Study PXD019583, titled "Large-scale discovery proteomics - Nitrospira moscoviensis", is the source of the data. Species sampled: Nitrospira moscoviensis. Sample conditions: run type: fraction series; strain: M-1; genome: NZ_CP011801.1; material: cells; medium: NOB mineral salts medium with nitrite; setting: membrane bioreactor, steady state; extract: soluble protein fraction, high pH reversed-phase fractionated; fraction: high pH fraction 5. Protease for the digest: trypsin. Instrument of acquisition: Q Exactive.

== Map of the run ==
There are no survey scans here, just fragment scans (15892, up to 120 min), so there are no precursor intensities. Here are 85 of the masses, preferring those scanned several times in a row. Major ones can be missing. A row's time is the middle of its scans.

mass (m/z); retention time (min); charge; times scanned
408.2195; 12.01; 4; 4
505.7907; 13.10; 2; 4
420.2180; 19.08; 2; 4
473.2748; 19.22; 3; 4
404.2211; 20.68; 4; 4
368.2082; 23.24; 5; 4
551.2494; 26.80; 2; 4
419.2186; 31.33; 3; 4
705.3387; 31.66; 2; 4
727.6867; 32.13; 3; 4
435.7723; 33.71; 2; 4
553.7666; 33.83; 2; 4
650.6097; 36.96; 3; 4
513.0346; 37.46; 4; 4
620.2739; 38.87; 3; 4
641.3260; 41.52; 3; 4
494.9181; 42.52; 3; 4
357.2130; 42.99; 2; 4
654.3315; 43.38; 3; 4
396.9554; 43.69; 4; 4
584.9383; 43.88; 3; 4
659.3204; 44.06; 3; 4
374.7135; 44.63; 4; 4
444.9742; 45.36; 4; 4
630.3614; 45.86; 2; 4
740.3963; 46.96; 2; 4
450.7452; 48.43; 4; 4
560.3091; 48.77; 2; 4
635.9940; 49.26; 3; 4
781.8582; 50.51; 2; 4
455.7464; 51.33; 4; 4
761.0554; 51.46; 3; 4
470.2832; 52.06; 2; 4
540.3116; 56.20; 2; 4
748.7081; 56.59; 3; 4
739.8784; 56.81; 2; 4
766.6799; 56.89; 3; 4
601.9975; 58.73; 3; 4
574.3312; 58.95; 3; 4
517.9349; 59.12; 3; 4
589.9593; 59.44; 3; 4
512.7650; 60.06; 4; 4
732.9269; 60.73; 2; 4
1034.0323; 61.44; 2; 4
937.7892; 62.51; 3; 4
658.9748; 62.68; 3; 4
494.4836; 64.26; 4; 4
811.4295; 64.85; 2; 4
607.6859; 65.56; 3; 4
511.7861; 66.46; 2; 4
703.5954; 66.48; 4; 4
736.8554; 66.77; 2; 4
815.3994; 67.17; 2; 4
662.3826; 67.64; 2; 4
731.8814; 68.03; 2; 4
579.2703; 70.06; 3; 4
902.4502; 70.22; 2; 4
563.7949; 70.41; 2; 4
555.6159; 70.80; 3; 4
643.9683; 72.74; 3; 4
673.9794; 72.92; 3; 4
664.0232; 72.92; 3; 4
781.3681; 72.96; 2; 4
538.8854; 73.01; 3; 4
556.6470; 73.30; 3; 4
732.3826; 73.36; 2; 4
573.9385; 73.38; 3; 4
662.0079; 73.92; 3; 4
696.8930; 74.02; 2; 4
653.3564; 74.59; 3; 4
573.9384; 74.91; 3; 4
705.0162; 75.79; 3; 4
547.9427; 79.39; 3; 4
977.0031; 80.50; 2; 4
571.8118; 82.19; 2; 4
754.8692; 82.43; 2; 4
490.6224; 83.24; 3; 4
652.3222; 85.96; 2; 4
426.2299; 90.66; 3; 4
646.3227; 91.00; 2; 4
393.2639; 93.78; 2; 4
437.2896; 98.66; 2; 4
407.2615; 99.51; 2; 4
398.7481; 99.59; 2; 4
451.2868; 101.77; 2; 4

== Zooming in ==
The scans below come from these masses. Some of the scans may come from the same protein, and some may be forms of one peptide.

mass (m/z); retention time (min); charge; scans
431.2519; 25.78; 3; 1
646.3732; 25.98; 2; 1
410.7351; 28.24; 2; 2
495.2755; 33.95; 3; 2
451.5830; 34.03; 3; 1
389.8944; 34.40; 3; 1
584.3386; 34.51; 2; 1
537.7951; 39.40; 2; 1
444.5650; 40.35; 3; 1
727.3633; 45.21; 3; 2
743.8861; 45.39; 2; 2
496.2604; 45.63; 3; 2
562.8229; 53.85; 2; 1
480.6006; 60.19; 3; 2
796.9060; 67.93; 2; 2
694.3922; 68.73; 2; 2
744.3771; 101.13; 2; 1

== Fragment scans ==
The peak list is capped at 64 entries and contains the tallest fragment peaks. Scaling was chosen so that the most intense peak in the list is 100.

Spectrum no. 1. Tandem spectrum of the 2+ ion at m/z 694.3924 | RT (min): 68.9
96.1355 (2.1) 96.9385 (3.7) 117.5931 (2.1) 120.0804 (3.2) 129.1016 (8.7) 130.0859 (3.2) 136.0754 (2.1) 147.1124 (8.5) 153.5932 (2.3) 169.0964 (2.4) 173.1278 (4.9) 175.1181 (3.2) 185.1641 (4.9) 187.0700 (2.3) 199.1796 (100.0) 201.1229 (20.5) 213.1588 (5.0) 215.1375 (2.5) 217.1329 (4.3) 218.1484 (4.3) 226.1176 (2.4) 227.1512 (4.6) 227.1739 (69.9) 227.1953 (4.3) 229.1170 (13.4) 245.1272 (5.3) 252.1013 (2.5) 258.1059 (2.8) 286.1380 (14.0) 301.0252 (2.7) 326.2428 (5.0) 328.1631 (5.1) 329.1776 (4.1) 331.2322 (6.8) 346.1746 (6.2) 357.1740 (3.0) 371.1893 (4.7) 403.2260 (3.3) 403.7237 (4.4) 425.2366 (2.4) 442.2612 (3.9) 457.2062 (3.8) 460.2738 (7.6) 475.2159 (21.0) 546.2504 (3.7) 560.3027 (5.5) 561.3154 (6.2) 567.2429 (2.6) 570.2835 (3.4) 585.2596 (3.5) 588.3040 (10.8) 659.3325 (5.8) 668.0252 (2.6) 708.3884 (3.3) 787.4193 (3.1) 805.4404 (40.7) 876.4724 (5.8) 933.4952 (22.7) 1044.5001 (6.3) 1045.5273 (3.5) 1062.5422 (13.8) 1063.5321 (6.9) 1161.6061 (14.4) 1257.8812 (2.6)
Annotated peaks:
immonium F: 120.0804
y1-H2O: 129.1016
y1-NH3: 130.0859
y1: 147.1124
int. AP: 169.0964
int. IV-CO: 185.1641
int. EG: 187.0700
a2: 199.1796
y2-NH3: 201.1229
int. IV: 213.1588
int. PF-CO: 217.1329
y2: 218.1484
int. GAP: 226.1176
b2: 227.1739
int. VE: 229.1170
int. PF: 245.1272
int. EGA: 258.1059
int. VEG: 286.1380
b3: 326.2428
int. PFT-H2O: 328.1631
y3: 331.2322
int. PFT: 346.1746
int. VEGA: 357.1740
y7^2+: 403.2260
y4-H2O: 442.2612
y4: 460.2738
int. PFTE: 475.2159
y5: 561.3154
int. PFTEIA: 659.3325
y6: 708.3884
y7: 805.4404
y8: 876.4724
y9: 933.4952
y10: 1062.5422
y11: 1161.6061
Best match: LIVEGAPFTEIAK (99%)
From: Putative Universal stress protein (NITMOv2_3830, A0A0K2GH90)

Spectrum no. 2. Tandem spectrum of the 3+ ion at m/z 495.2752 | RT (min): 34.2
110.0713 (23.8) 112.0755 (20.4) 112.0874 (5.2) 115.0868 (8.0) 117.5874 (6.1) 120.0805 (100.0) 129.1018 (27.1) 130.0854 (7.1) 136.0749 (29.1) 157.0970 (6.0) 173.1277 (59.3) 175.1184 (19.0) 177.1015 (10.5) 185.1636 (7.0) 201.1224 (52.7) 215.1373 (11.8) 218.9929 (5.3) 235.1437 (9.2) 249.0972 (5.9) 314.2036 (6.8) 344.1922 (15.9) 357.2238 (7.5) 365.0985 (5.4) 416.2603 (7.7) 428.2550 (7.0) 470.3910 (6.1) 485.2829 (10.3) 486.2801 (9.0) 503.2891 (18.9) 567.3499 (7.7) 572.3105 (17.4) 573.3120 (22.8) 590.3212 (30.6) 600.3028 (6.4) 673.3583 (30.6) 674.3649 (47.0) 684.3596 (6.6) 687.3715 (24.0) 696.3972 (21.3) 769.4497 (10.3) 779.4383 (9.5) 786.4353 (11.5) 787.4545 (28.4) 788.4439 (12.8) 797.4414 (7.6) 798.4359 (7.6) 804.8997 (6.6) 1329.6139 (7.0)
Annotated peaks:
immonium R-NH3: 112.0874
a2: 173.1277
y1: 175.1184
b2: 201.1224
y6^2+: 344.1922
b3: 357.2238
y3: 416.2603
y4-H2O: 485.2829
y4: 503.2891
b5: 567.3499
y5-H2O: 572.3105
y5: 590.3212
y6: 687.3715
b6: 696.3972
a7: 769.4497
b7-H2O: 779.4383
b7: 797.4414
Best match: LSRPLETPSSLQR (99%)
From: Response regulatory domain-containing protein (NITMOv2_4039, A0A0K2GHJ5)

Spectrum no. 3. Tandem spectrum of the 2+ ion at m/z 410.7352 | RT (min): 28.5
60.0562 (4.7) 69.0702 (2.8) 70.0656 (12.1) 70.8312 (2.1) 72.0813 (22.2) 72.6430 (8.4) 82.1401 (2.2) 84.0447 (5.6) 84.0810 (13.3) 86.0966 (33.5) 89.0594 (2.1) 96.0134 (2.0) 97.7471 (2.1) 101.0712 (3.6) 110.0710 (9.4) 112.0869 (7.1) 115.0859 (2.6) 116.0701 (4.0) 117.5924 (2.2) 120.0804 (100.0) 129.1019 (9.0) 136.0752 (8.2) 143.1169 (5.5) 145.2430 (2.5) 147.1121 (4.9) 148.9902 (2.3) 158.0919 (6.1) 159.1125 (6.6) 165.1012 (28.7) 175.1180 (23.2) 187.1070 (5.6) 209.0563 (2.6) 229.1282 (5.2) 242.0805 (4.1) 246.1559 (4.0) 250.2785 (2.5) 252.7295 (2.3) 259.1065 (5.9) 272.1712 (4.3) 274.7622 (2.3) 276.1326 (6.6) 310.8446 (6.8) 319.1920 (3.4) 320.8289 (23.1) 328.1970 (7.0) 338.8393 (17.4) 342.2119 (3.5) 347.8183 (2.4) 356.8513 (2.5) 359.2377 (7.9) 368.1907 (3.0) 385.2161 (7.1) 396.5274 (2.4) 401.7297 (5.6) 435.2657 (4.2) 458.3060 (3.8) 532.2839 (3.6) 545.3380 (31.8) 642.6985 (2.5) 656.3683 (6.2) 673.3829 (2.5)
Annotated peaks:
immonium V: 72.0813
immonium Q-NH3: 84.0447
immonium L/I: 86.0966
immonium Q: 101.0712
immonium R-NH3: 112.0869
immonium F: 120.0804
y1-NH3: 158.0919
int. SV-CO: 159.1125
y1: 175.1180
int. SV: 187.1070
y2-NH3: 229.1282
y2: 246.1559
b2-NH3: 259.1065
b2: 276.1326
y6-H2O^2+: 328.1970
y3-NH3: 342.2119
y3: 359.2377
prec-H2O^2+: 401.7297
y4: 458.3060
y5: 545.3380
y6-NH3: 656.3683
Best match: FQSVLAR (99%)
From: histidine kinase (NITMOv2_3256, A0A0K2GFC2)

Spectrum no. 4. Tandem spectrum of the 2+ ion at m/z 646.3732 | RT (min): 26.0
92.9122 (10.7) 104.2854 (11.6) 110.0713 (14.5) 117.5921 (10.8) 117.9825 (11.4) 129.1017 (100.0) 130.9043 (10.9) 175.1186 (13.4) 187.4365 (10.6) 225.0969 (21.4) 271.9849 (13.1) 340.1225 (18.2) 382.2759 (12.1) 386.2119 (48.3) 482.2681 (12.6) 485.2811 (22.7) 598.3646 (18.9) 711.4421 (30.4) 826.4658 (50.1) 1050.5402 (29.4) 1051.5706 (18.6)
Annotated peaks:
immonium H: 110.0713
y1: 175.1186
int. SH: 225.0969
int. SHD: 340.1225
y4: 386.2119
y9^2+: 482.2681
y5: 485.2811
y6: 598.3646
y7: 711.4421
y8: 826.4658
Best match: LKSHDLLVGPGR (98%)
From: Dihydroxy-acid dehydratase (ilvD, A0A0K2GGT9)

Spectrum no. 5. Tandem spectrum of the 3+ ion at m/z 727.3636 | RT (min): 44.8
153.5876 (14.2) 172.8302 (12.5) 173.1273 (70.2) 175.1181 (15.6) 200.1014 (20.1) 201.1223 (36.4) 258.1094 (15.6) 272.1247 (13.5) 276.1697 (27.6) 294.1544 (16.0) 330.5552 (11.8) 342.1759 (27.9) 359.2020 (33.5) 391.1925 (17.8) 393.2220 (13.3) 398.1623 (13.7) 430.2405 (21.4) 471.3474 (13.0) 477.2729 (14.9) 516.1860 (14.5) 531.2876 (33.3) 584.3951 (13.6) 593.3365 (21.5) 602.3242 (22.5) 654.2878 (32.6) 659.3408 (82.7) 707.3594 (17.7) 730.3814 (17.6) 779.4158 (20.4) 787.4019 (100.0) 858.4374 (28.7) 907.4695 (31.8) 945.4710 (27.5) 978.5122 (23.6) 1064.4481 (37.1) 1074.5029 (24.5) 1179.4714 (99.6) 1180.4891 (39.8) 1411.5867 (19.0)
Annotated peaks:
a2: 173.1273
y1: 175.1181
int. QA: 200.1014
b2: 201.1223
int. QE: 258.1094
int. VGH: 294.1544
y3-NH3: 342.1759
y3: 359.2020
int. VVGH: 393.2220
y4: 430.2405
y5: 531.2876
b6: 593.3365
y6: 602.3242
y7: 659.3408
y8: 730.3814
b7: 779.4158
y9: 787.4019
y10: 858.4374
b8: 907.4695
y11: 945.4710
b9: 978.5122
y12: 1074.5029
Best match: TVVGHVWQAQESAGAGATAPSR (99%)
From: Response regulatory domain-containing protein (NITMOv2_4039, A0A0K2GHJ5)

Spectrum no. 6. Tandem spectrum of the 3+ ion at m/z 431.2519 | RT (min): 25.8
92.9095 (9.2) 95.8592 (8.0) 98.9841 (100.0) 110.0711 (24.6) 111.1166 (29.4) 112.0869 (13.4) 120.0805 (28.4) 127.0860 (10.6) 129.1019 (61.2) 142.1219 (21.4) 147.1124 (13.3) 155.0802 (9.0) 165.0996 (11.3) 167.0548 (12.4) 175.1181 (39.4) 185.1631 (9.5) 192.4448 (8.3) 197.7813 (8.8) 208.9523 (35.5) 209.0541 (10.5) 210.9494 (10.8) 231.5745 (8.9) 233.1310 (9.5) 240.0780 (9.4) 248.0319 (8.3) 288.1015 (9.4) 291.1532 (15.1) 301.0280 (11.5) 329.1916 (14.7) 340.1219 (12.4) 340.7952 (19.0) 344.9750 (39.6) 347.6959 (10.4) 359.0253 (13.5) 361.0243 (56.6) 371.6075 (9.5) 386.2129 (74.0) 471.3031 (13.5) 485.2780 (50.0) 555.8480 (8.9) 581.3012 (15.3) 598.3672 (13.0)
The same neutral mass as scan 4, at another charge and at about the same time. The peaks in common include scan 4's y1, y4, y5 and y6.
Annotated peaks:
immonium H: 110.0711
immonium R-NH3: 112.0869
y3^2+: 165.0996
y1: 175.1181
b5^2+: 291.1532
y3: 329.1916
int. SHD: 340.1219
b6^2+: 347.6959
y4: 386.2129
y5: 485.2780
b5: 581.3012
y6: 598.3672
Best match: LKSHDLLVGPGR (99%)
From: Dihydroxy-acid dehydratase (ilvD, A0A0K2GGT9)

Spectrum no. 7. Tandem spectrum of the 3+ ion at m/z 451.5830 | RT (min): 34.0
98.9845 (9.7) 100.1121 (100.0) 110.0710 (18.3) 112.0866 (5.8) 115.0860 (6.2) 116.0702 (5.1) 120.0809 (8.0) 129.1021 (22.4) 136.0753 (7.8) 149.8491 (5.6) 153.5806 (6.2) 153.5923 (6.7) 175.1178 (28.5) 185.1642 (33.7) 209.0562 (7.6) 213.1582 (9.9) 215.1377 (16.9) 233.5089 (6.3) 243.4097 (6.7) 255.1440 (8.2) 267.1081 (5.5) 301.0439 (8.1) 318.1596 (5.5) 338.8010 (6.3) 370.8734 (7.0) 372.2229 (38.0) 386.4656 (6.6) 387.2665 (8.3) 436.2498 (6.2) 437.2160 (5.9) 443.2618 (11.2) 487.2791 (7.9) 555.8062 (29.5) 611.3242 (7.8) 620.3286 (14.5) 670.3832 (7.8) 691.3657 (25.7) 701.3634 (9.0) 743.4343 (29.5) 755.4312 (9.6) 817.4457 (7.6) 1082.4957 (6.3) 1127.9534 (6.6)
Annotated peaks:
immonium H: 110.0710
immonium R-NH3: 112.0866
immonium F: 120.0809
y1: 175.1178
a2: 215.1377
y9^3+: 370.8734
y3: 387.2665
y8^2+: 487.2791
y9^2+: 555.8062
y10-H2O^2+: 611.3242
y10^2+: 620.3286
y6: 670.3832
y7: 817.4457
Best match: IEHRFPGELVR (99%)
From: Polymerase nucleotidyl transferase domain-containing protein (NITMOv2_0578, A0A0K2G834)

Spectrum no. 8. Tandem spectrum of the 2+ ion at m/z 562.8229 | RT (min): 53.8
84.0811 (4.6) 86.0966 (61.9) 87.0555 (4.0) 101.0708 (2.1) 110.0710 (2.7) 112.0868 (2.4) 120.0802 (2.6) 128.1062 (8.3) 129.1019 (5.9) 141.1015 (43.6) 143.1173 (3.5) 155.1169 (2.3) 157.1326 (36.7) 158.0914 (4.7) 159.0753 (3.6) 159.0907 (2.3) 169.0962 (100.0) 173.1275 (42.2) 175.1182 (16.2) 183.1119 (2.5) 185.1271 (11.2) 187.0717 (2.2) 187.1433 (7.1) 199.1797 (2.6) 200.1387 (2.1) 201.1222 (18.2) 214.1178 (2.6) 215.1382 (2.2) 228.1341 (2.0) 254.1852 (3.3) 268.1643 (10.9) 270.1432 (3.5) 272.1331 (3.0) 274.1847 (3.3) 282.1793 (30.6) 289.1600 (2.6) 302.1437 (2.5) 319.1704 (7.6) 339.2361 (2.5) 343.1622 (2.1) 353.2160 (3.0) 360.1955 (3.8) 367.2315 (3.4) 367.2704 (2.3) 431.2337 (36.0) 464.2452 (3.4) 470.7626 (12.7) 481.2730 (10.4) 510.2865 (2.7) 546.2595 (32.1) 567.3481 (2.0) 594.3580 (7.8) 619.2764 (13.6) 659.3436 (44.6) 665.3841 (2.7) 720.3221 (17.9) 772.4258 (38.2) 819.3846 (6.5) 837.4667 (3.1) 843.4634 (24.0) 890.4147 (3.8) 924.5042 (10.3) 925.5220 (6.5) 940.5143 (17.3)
Annotated peaks:
immonium L/I: 86.0966
immonium N: 87.0555
immonium R-NH3: 112.0868
int. PA-CO: 141.1015
a2: 157.1326
y1-NH3: 158.0914
int. DA-CO: 159.0753
int. PA: 169.0962
y1: 175.1182
b2: 185.1271
int. DA: 187.0717
a3: 254.1852
y2-NH3: 272.1331
b3: 282.1793
y2: 289.1600
b4: 353.2160
y3: 360.1955
y4: 431.2337
y9^2+: 470.7626
int. PAILD: 510.2865
y5: 546.2595
y6: 659.3436
y7: 772.4258
y8: 843.4634
y9: 940.5143
Best match: AIPAILDAANR (99%)
From: Daunorubicin/doxorubicin resistance ATP-binding protein DrrA (drrA, A0A0K2G7I3)

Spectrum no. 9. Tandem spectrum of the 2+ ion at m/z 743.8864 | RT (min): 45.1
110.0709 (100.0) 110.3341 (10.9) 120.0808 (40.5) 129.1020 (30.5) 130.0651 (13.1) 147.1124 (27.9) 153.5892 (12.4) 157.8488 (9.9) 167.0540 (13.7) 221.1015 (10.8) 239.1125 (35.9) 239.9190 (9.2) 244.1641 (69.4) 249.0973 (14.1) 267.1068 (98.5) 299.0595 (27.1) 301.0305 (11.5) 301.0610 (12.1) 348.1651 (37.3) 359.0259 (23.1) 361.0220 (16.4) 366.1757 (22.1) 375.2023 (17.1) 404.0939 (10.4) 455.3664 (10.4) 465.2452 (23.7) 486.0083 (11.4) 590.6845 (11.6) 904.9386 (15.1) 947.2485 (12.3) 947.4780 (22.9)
Annotated peaks:
immonium H: 110.0709
immonium F: 120.0808
y1-H2O: 129.1020
y1: 147.1124
a2: 239.1125
y2: 244.1641
b2-H2O: 249.0973
b2: 267.1068
b3-H2O: 348.1651
b3: 366.1757
y3: 375.2023
b4: 465.2452
b9-H2O: 947.4780
Best match: HEVVAQTVTFMPK (99%)
From: Single-stranded DNA-binding protein (ssb, A0A0K2G806)

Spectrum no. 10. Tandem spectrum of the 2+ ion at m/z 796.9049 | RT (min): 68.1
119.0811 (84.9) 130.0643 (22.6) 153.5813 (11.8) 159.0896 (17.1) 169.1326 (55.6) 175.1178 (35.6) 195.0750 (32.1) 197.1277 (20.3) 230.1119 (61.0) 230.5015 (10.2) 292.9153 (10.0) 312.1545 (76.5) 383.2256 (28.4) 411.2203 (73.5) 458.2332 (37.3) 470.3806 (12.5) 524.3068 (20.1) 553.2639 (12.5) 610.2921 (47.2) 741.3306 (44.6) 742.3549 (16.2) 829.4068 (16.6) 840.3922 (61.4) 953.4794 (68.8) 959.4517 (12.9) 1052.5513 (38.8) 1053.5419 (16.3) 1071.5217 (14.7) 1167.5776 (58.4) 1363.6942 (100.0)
Annotated peaks:
int. PV-CO: 169.1326
y1: 175.1178
int. PV: 197.1277
b2: 230.1119
int. PVD: 312.1545
int. PVDV: 411.2203
int. PVDVI: 524.3068
y5: 553.2639
y6: 610.2921
y7: 741.3306
y8: 840.3922
y9: 953.4794
y10: 1052.5513
y11: 1167.5776
y13: 1363.6942
Best match: TQPVDVIVMGTYGGR (99%)
From: Putative Universal stress protein (NITMOv2_3830, A0A0K2GH90)

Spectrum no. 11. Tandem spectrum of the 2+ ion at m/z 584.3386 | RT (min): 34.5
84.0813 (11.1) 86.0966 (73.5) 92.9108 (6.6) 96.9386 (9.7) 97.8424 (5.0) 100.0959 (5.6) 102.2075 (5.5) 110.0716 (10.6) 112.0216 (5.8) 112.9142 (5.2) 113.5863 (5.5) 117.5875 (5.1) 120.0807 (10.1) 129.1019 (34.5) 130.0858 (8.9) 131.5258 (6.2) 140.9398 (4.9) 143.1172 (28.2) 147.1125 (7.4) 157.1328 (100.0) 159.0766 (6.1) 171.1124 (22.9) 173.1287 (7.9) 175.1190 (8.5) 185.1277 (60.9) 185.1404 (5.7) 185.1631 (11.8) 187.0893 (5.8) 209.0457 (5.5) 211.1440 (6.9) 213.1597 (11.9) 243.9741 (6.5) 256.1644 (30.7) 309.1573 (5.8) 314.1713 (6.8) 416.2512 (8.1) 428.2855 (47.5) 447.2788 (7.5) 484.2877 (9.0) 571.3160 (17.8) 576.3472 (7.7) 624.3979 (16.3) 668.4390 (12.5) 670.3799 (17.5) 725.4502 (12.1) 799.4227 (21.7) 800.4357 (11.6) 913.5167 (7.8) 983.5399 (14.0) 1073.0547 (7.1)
Annotated peaks:
immonium K-NH3: 84.0813
immonium L/I: 86.0966
immonium H: 110.0716
y1-H2O: 129.1019
y1-NH3: 130.0858
y1: 147.1125
a2: 157.1328
b2: 185.1277
b3: 256.1644
int. AIE: 314.1713
y4: 484.2877
y5: 571.3160
y6: 670.3799
y7: 799.4227
y9: 983.5399
Best match: AIAIEVSHLSK (99%)
From: Daunorubicin/doxorubicin resistance ATP-binding protein DrrA (drrA, A0A0K2G7I3)

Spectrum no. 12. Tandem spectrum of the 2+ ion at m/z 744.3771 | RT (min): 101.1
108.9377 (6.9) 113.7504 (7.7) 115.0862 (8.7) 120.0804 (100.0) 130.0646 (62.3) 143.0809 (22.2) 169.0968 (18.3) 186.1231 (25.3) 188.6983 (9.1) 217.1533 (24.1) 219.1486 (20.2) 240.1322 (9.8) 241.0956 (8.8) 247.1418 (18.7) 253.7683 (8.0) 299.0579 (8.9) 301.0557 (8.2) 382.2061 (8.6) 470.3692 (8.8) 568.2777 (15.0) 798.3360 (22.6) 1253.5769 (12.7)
Annotated peaks:
a2: 115.0862
immonium F: 120.0804
b2: 143.0809
int. AP: 169.0968
a3: 186.1231
y2: 217.1533
int. FV-CO: 219.1486
int. AAP: 240.1322
int. FV: 247.1418
b5: 382.2061
b6: 568.2777
b12-H2O: 1253.5769
Best match: AAAPAWAEQDIFVV (90%)
From: Putative NiFe hydrogenase small subunit (hupS, A0A088NA13)

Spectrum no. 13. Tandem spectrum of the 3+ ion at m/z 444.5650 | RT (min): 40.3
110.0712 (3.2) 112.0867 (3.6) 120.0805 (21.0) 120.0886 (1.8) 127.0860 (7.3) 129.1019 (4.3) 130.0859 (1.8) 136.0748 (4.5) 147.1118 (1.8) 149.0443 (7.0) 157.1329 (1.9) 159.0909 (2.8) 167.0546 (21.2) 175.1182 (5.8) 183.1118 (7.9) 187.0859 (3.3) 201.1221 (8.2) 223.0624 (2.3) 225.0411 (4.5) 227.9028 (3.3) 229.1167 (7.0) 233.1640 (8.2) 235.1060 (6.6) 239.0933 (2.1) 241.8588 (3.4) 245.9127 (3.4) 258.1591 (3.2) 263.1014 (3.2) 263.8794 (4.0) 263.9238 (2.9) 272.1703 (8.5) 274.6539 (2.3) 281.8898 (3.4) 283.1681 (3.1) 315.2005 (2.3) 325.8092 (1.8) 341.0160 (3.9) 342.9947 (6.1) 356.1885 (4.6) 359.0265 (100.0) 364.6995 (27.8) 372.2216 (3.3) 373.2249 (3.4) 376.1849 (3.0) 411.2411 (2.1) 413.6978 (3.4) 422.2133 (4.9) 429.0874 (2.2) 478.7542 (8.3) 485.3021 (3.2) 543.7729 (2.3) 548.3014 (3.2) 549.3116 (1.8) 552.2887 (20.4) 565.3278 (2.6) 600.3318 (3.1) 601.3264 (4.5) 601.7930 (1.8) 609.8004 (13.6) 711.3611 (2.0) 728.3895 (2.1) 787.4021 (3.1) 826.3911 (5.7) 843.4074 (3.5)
Annotated peaks:
immonium H: 110.0712
immonium R-NH3: 112.0867
immonium F: 120.0805
immonium Y: 136.0748
y1: 175.1182
a2: 201.1221
b2: 229.1167
int. DF-CO: 235.1060
int. DF: 263.1014
y2: 272.1703
y4-NH3^2+: 274.6539
y4^2+: 283.1681
y5-NH3^2+: 356.1885
y5^2+: 364.6995
b3: 376.1849
y3-NH3: 411.2411
y6-NH3^2+: 413.6978
y6^2+: 422.2133
y7^2+: 478.7542
y8-NH3^2+: 543.7729
y4-NH3: 548.3014
y8^2+: 552.2887
y4: 565.3278
y9^2+: 609.8004
y5-NH3: 711.3611
y5: 728.3895
y6-NH3: 826.3911
Best match: LDFIDYHRPR (99%)
From: Daunorubicin/doxorubicin resistance ATP-binding protein DrrA (drrA, A0A0K2G7I3)
Likely co-fragmented peptide: VWDIGPAK, charge 2, m/z 443.24; its peaks: y1 147.1118, y3 315.2005, y4 372.2216, y5 485.3021, y6 600.3318

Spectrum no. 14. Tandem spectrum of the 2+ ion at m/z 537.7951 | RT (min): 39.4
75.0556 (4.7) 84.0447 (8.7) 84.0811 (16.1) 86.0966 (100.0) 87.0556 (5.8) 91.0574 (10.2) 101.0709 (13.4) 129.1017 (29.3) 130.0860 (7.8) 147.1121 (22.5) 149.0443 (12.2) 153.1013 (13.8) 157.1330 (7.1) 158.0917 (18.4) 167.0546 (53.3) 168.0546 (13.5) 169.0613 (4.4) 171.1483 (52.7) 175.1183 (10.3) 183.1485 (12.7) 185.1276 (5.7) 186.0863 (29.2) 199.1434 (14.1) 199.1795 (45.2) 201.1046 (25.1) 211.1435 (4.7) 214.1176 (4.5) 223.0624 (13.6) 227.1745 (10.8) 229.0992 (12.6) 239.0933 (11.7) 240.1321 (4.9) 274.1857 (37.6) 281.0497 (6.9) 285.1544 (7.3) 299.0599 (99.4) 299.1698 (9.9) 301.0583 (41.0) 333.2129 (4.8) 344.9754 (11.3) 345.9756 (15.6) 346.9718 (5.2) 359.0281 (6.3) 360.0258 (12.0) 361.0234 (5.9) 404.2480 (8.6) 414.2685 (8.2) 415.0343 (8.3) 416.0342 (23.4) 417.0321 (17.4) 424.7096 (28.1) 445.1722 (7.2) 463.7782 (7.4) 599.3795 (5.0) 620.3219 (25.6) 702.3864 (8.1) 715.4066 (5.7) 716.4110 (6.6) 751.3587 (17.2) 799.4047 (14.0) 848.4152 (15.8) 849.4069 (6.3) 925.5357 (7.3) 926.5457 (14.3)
Annotated peaks:
immonium K-NH3: 84.0811
immonium L/I: 86.0966
y1-H2O: 129.1017
y1-NH3: 130.0860
y1: 147.1121
a2: 199.1795
b2: 227.1745
y3: 333.2129
y4: 404.2480
y8^2+: 424.7096
int. PMTD: 445.1722
y6: 620.3219
y7: 751.3587
y8: 848.4152
Best match: LIPMTDASVK (99%)
From: lipopolysaccharide heptosyltransferase II (NITMOv2_3518, A0A0K2GG35)

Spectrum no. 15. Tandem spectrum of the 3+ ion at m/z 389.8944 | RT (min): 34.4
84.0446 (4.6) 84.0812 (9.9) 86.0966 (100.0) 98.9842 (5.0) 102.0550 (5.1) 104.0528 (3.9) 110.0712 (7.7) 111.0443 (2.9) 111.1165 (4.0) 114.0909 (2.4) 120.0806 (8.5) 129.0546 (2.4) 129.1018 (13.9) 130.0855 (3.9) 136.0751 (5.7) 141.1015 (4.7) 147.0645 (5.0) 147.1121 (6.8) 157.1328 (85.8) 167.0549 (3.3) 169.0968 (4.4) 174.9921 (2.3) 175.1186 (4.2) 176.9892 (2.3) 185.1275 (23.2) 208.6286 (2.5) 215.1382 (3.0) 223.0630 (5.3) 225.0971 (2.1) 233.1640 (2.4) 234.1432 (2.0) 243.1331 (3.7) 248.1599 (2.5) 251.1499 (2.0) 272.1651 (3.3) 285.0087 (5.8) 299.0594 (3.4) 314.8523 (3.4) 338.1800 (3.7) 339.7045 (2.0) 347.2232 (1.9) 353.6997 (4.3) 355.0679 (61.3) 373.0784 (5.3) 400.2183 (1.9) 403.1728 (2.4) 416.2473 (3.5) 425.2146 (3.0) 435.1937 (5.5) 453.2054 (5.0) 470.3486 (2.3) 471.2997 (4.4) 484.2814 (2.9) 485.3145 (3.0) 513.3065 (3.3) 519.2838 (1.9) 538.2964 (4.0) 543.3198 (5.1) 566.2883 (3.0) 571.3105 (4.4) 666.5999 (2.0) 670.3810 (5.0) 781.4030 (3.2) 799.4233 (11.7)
The same neutral mass as scan 11, in a different charge state and at about the same time. The peaks in common include scan 11's b2, y1, y4, y5, y6 and y7.
Annotated peaks:
immonium E-H2O: 84.0446
immonium K-NH3: 84.0812
immonium L/I: 86.0966
immonium E: 102.0550
immonium H: 110.0712
y1-H2O: 129.1018
y1-NH3: 130.0855
y1: 147.1121
a2: 157.1328
b2: 185.1275
int. IE-CO: 215.1382
int. SH: 225.0971
y2: 234.1432
int. IE: 243.1331
int. HL: 251.1499
int. SHL: 338.1800
y3: 347.2232
y7^2+: 400.2183
int. EVSH: 453.2054
y4: 484.2814
y5: 571.3105
y6: 670.3810
y7-H2O: 781.4030
y7: 799.4233
Best match: AIAIEVSHLSK (99%)
From: Daunorubicin/doxorubicin resistance ATP-binding protein DrrA (drrA, A0A0K2G7I3)

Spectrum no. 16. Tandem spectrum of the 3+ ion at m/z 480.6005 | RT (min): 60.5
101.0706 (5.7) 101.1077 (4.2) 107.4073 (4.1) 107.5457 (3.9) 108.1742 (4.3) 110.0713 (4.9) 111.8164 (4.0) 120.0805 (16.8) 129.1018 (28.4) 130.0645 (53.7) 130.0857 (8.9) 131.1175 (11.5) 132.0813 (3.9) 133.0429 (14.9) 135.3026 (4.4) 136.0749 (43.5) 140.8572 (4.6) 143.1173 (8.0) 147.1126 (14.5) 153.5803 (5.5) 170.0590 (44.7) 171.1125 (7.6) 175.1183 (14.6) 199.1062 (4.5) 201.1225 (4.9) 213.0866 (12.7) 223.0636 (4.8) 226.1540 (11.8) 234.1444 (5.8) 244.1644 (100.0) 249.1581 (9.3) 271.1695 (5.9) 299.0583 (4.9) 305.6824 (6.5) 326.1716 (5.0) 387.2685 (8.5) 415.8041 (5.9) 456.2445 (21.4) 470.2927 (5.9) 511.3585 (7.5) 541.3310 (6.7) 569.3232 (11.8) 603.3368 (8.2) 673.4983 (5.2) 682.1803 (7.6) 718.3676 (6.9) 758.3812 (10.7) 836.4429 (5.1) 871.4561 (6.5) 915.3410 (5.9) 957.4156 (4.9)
Annotated peaks:
a1: 101.1077
y1-H2O: 129.1018
y1-NH3: 130.0857
immonium C(cam): 133.0429
y1: 147.1126
y2-H2O: 226.1540
y2: 244.1644
b5^2+: 271.1695
int. LPD: 326.1716
y4: 456.2445
b4: 470.2927
b5: 541.3310
y5: 569.3232
b7: 758.3812
b8: 871.4561
Best match: KLDIAC[Carbamidomethyl]GLLPDPK (99%)
From: Daunorubicin/doxorubicin resistance ATP-binding protein DrrA (drrA, A0A0K2G7I3)

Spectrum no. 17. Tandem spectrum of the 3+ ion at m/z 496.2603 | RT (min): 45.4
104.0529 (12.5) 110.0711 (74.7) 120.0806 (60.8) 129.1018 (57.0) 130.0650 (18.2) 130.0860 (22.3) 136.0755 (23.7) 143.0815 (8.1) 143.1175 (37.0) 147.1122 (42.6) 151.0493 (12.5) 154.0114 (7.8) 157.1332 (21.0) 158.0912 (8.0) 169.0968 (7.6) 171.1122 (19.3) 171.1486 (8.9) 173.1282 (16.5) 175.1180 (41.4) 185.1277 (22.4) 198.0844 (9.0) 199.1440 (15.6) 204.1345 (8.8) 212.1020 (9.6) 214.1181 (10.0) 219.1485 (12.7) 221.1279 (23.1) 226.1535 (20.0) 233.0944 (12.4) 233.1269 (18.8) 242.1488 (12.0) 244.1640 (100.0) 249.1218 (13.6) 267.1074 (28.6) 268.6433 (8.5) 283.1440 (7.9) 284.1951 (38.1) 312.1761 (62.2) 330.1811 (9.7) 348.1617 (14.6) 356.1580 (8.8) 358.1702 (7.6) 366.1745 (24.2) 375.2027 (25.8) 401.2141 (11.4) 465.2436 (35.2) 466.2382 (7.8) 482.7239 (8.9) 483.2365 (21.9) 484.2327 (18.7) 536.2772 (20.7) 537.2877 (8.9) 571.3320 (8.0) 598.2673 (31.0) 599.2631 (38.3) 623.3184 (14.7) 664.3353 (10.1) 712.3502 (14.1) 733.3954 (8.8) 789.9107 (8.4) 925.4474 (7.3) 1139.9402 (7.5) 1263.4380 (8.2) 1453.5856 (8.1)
The same neutral mass as scan 9, in a different charge state and at about the same time. The peaks in common include that scan's b2, b3, b4, y1, y2 and y3.
Annotated peaks:
immonium M: 104.0529
immonium H: 110.0711
immonium F: 120.0806
y1-H2O: 129.1018
y1-NH3: 130.0860
y1: 147.1122
y2-H2O: 226.1535
b4^2+: 233.1269
y2: 244.1640
b2: 267.1074
b5^2+: 268.6433
b3-H2O: 348.1617
b3: 366.1745
y3: 375.2027
b4: 465.2436
b5: 536.2772
y5: 623.3184
b6: 664.3353
Best match: HEVVAQTVTFMPK (99%)
From: Single-stranded DNA-binding protein (ssb, A0A0K2G806)

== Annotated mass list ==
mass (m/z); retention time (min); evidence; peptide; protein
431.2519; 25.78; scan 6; LKSHDLLVGPGR; ilvD
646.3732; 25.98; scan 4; LKSHDLLVGPGR; ilvD
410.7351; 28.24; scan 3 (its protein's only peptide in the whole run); FQSVLAR; histidine kinase (A0A0K2GFC2) (rests on one peptide)
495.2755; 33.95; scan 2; LSRPLETPSSLQR; Response regulatory domain-containing protein (A0A0K2GHJ5)
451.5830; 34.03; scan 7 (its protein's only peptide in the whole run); IEHRFPGELVR; Polymerase nucleotidyl transferase domain-containing protein (A0A0K2G834) (rests on one peptide)
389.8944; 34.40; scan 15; AIAIEVSHLSK; drrA
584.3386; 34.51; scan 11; AIAIEVSHLSK; drrA
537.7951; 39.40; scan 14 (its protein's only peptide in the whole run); LIPMTDASVK; lipopolysaccharide heptosyltransferase II (A0A0K2GG35) (rests on one peptide)
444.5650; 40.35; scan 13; LDFIDYHRPR; drrA
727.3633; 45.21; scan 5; TVVGHVWQAQESAGAGATAPSR; Response regulatory domain-containing protein (A0A0K2GHJ5)
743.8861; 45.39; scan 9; HEVVAQTVTFMPK; ssb
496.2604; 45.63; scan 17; HEVVAQTVTFMPK; ssb
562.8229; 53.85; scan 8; AIPAILDAANR; drrA
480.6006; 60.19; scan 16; KLDIAC[Carbamidomethyl]GLLPDPK; drrA
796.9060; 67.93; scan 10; TQPVDVIVMGTYGGR; Putative Universal stress protein (A0A0K2GH90)
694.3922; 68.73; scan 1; LIVEGAPFTEIAK; Putative Universal stress protein (A0A0K2GH90)
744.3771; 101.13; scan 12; AAAPAWAEQDIFVV; hupS

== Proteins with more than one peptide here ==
- Scans 1 and 10: 2 peptides of Putative Universal stress protein (NITMOv2_3830, A0A0K2GH90). These scans cover residues 97-109 and 113-127 of its 169 residues.
- Scans 2 and 5: 2 peptides of Response regulatory domain-containing protein (NITMOv2_4039, A0A0K2GHJ5). These scans cover residues 116-137 and 139-151 of its 152 residues.
- Scans 8, 11, 13, 15 and 16: 4 peptides of Daunorubicin/doxorubicin resistance ATP-binding protein DrrA (drrA, A0A0K2G7I3). These scans cover residues 4-14, 145-157, 276-286 and 291-300 of its 322 residues.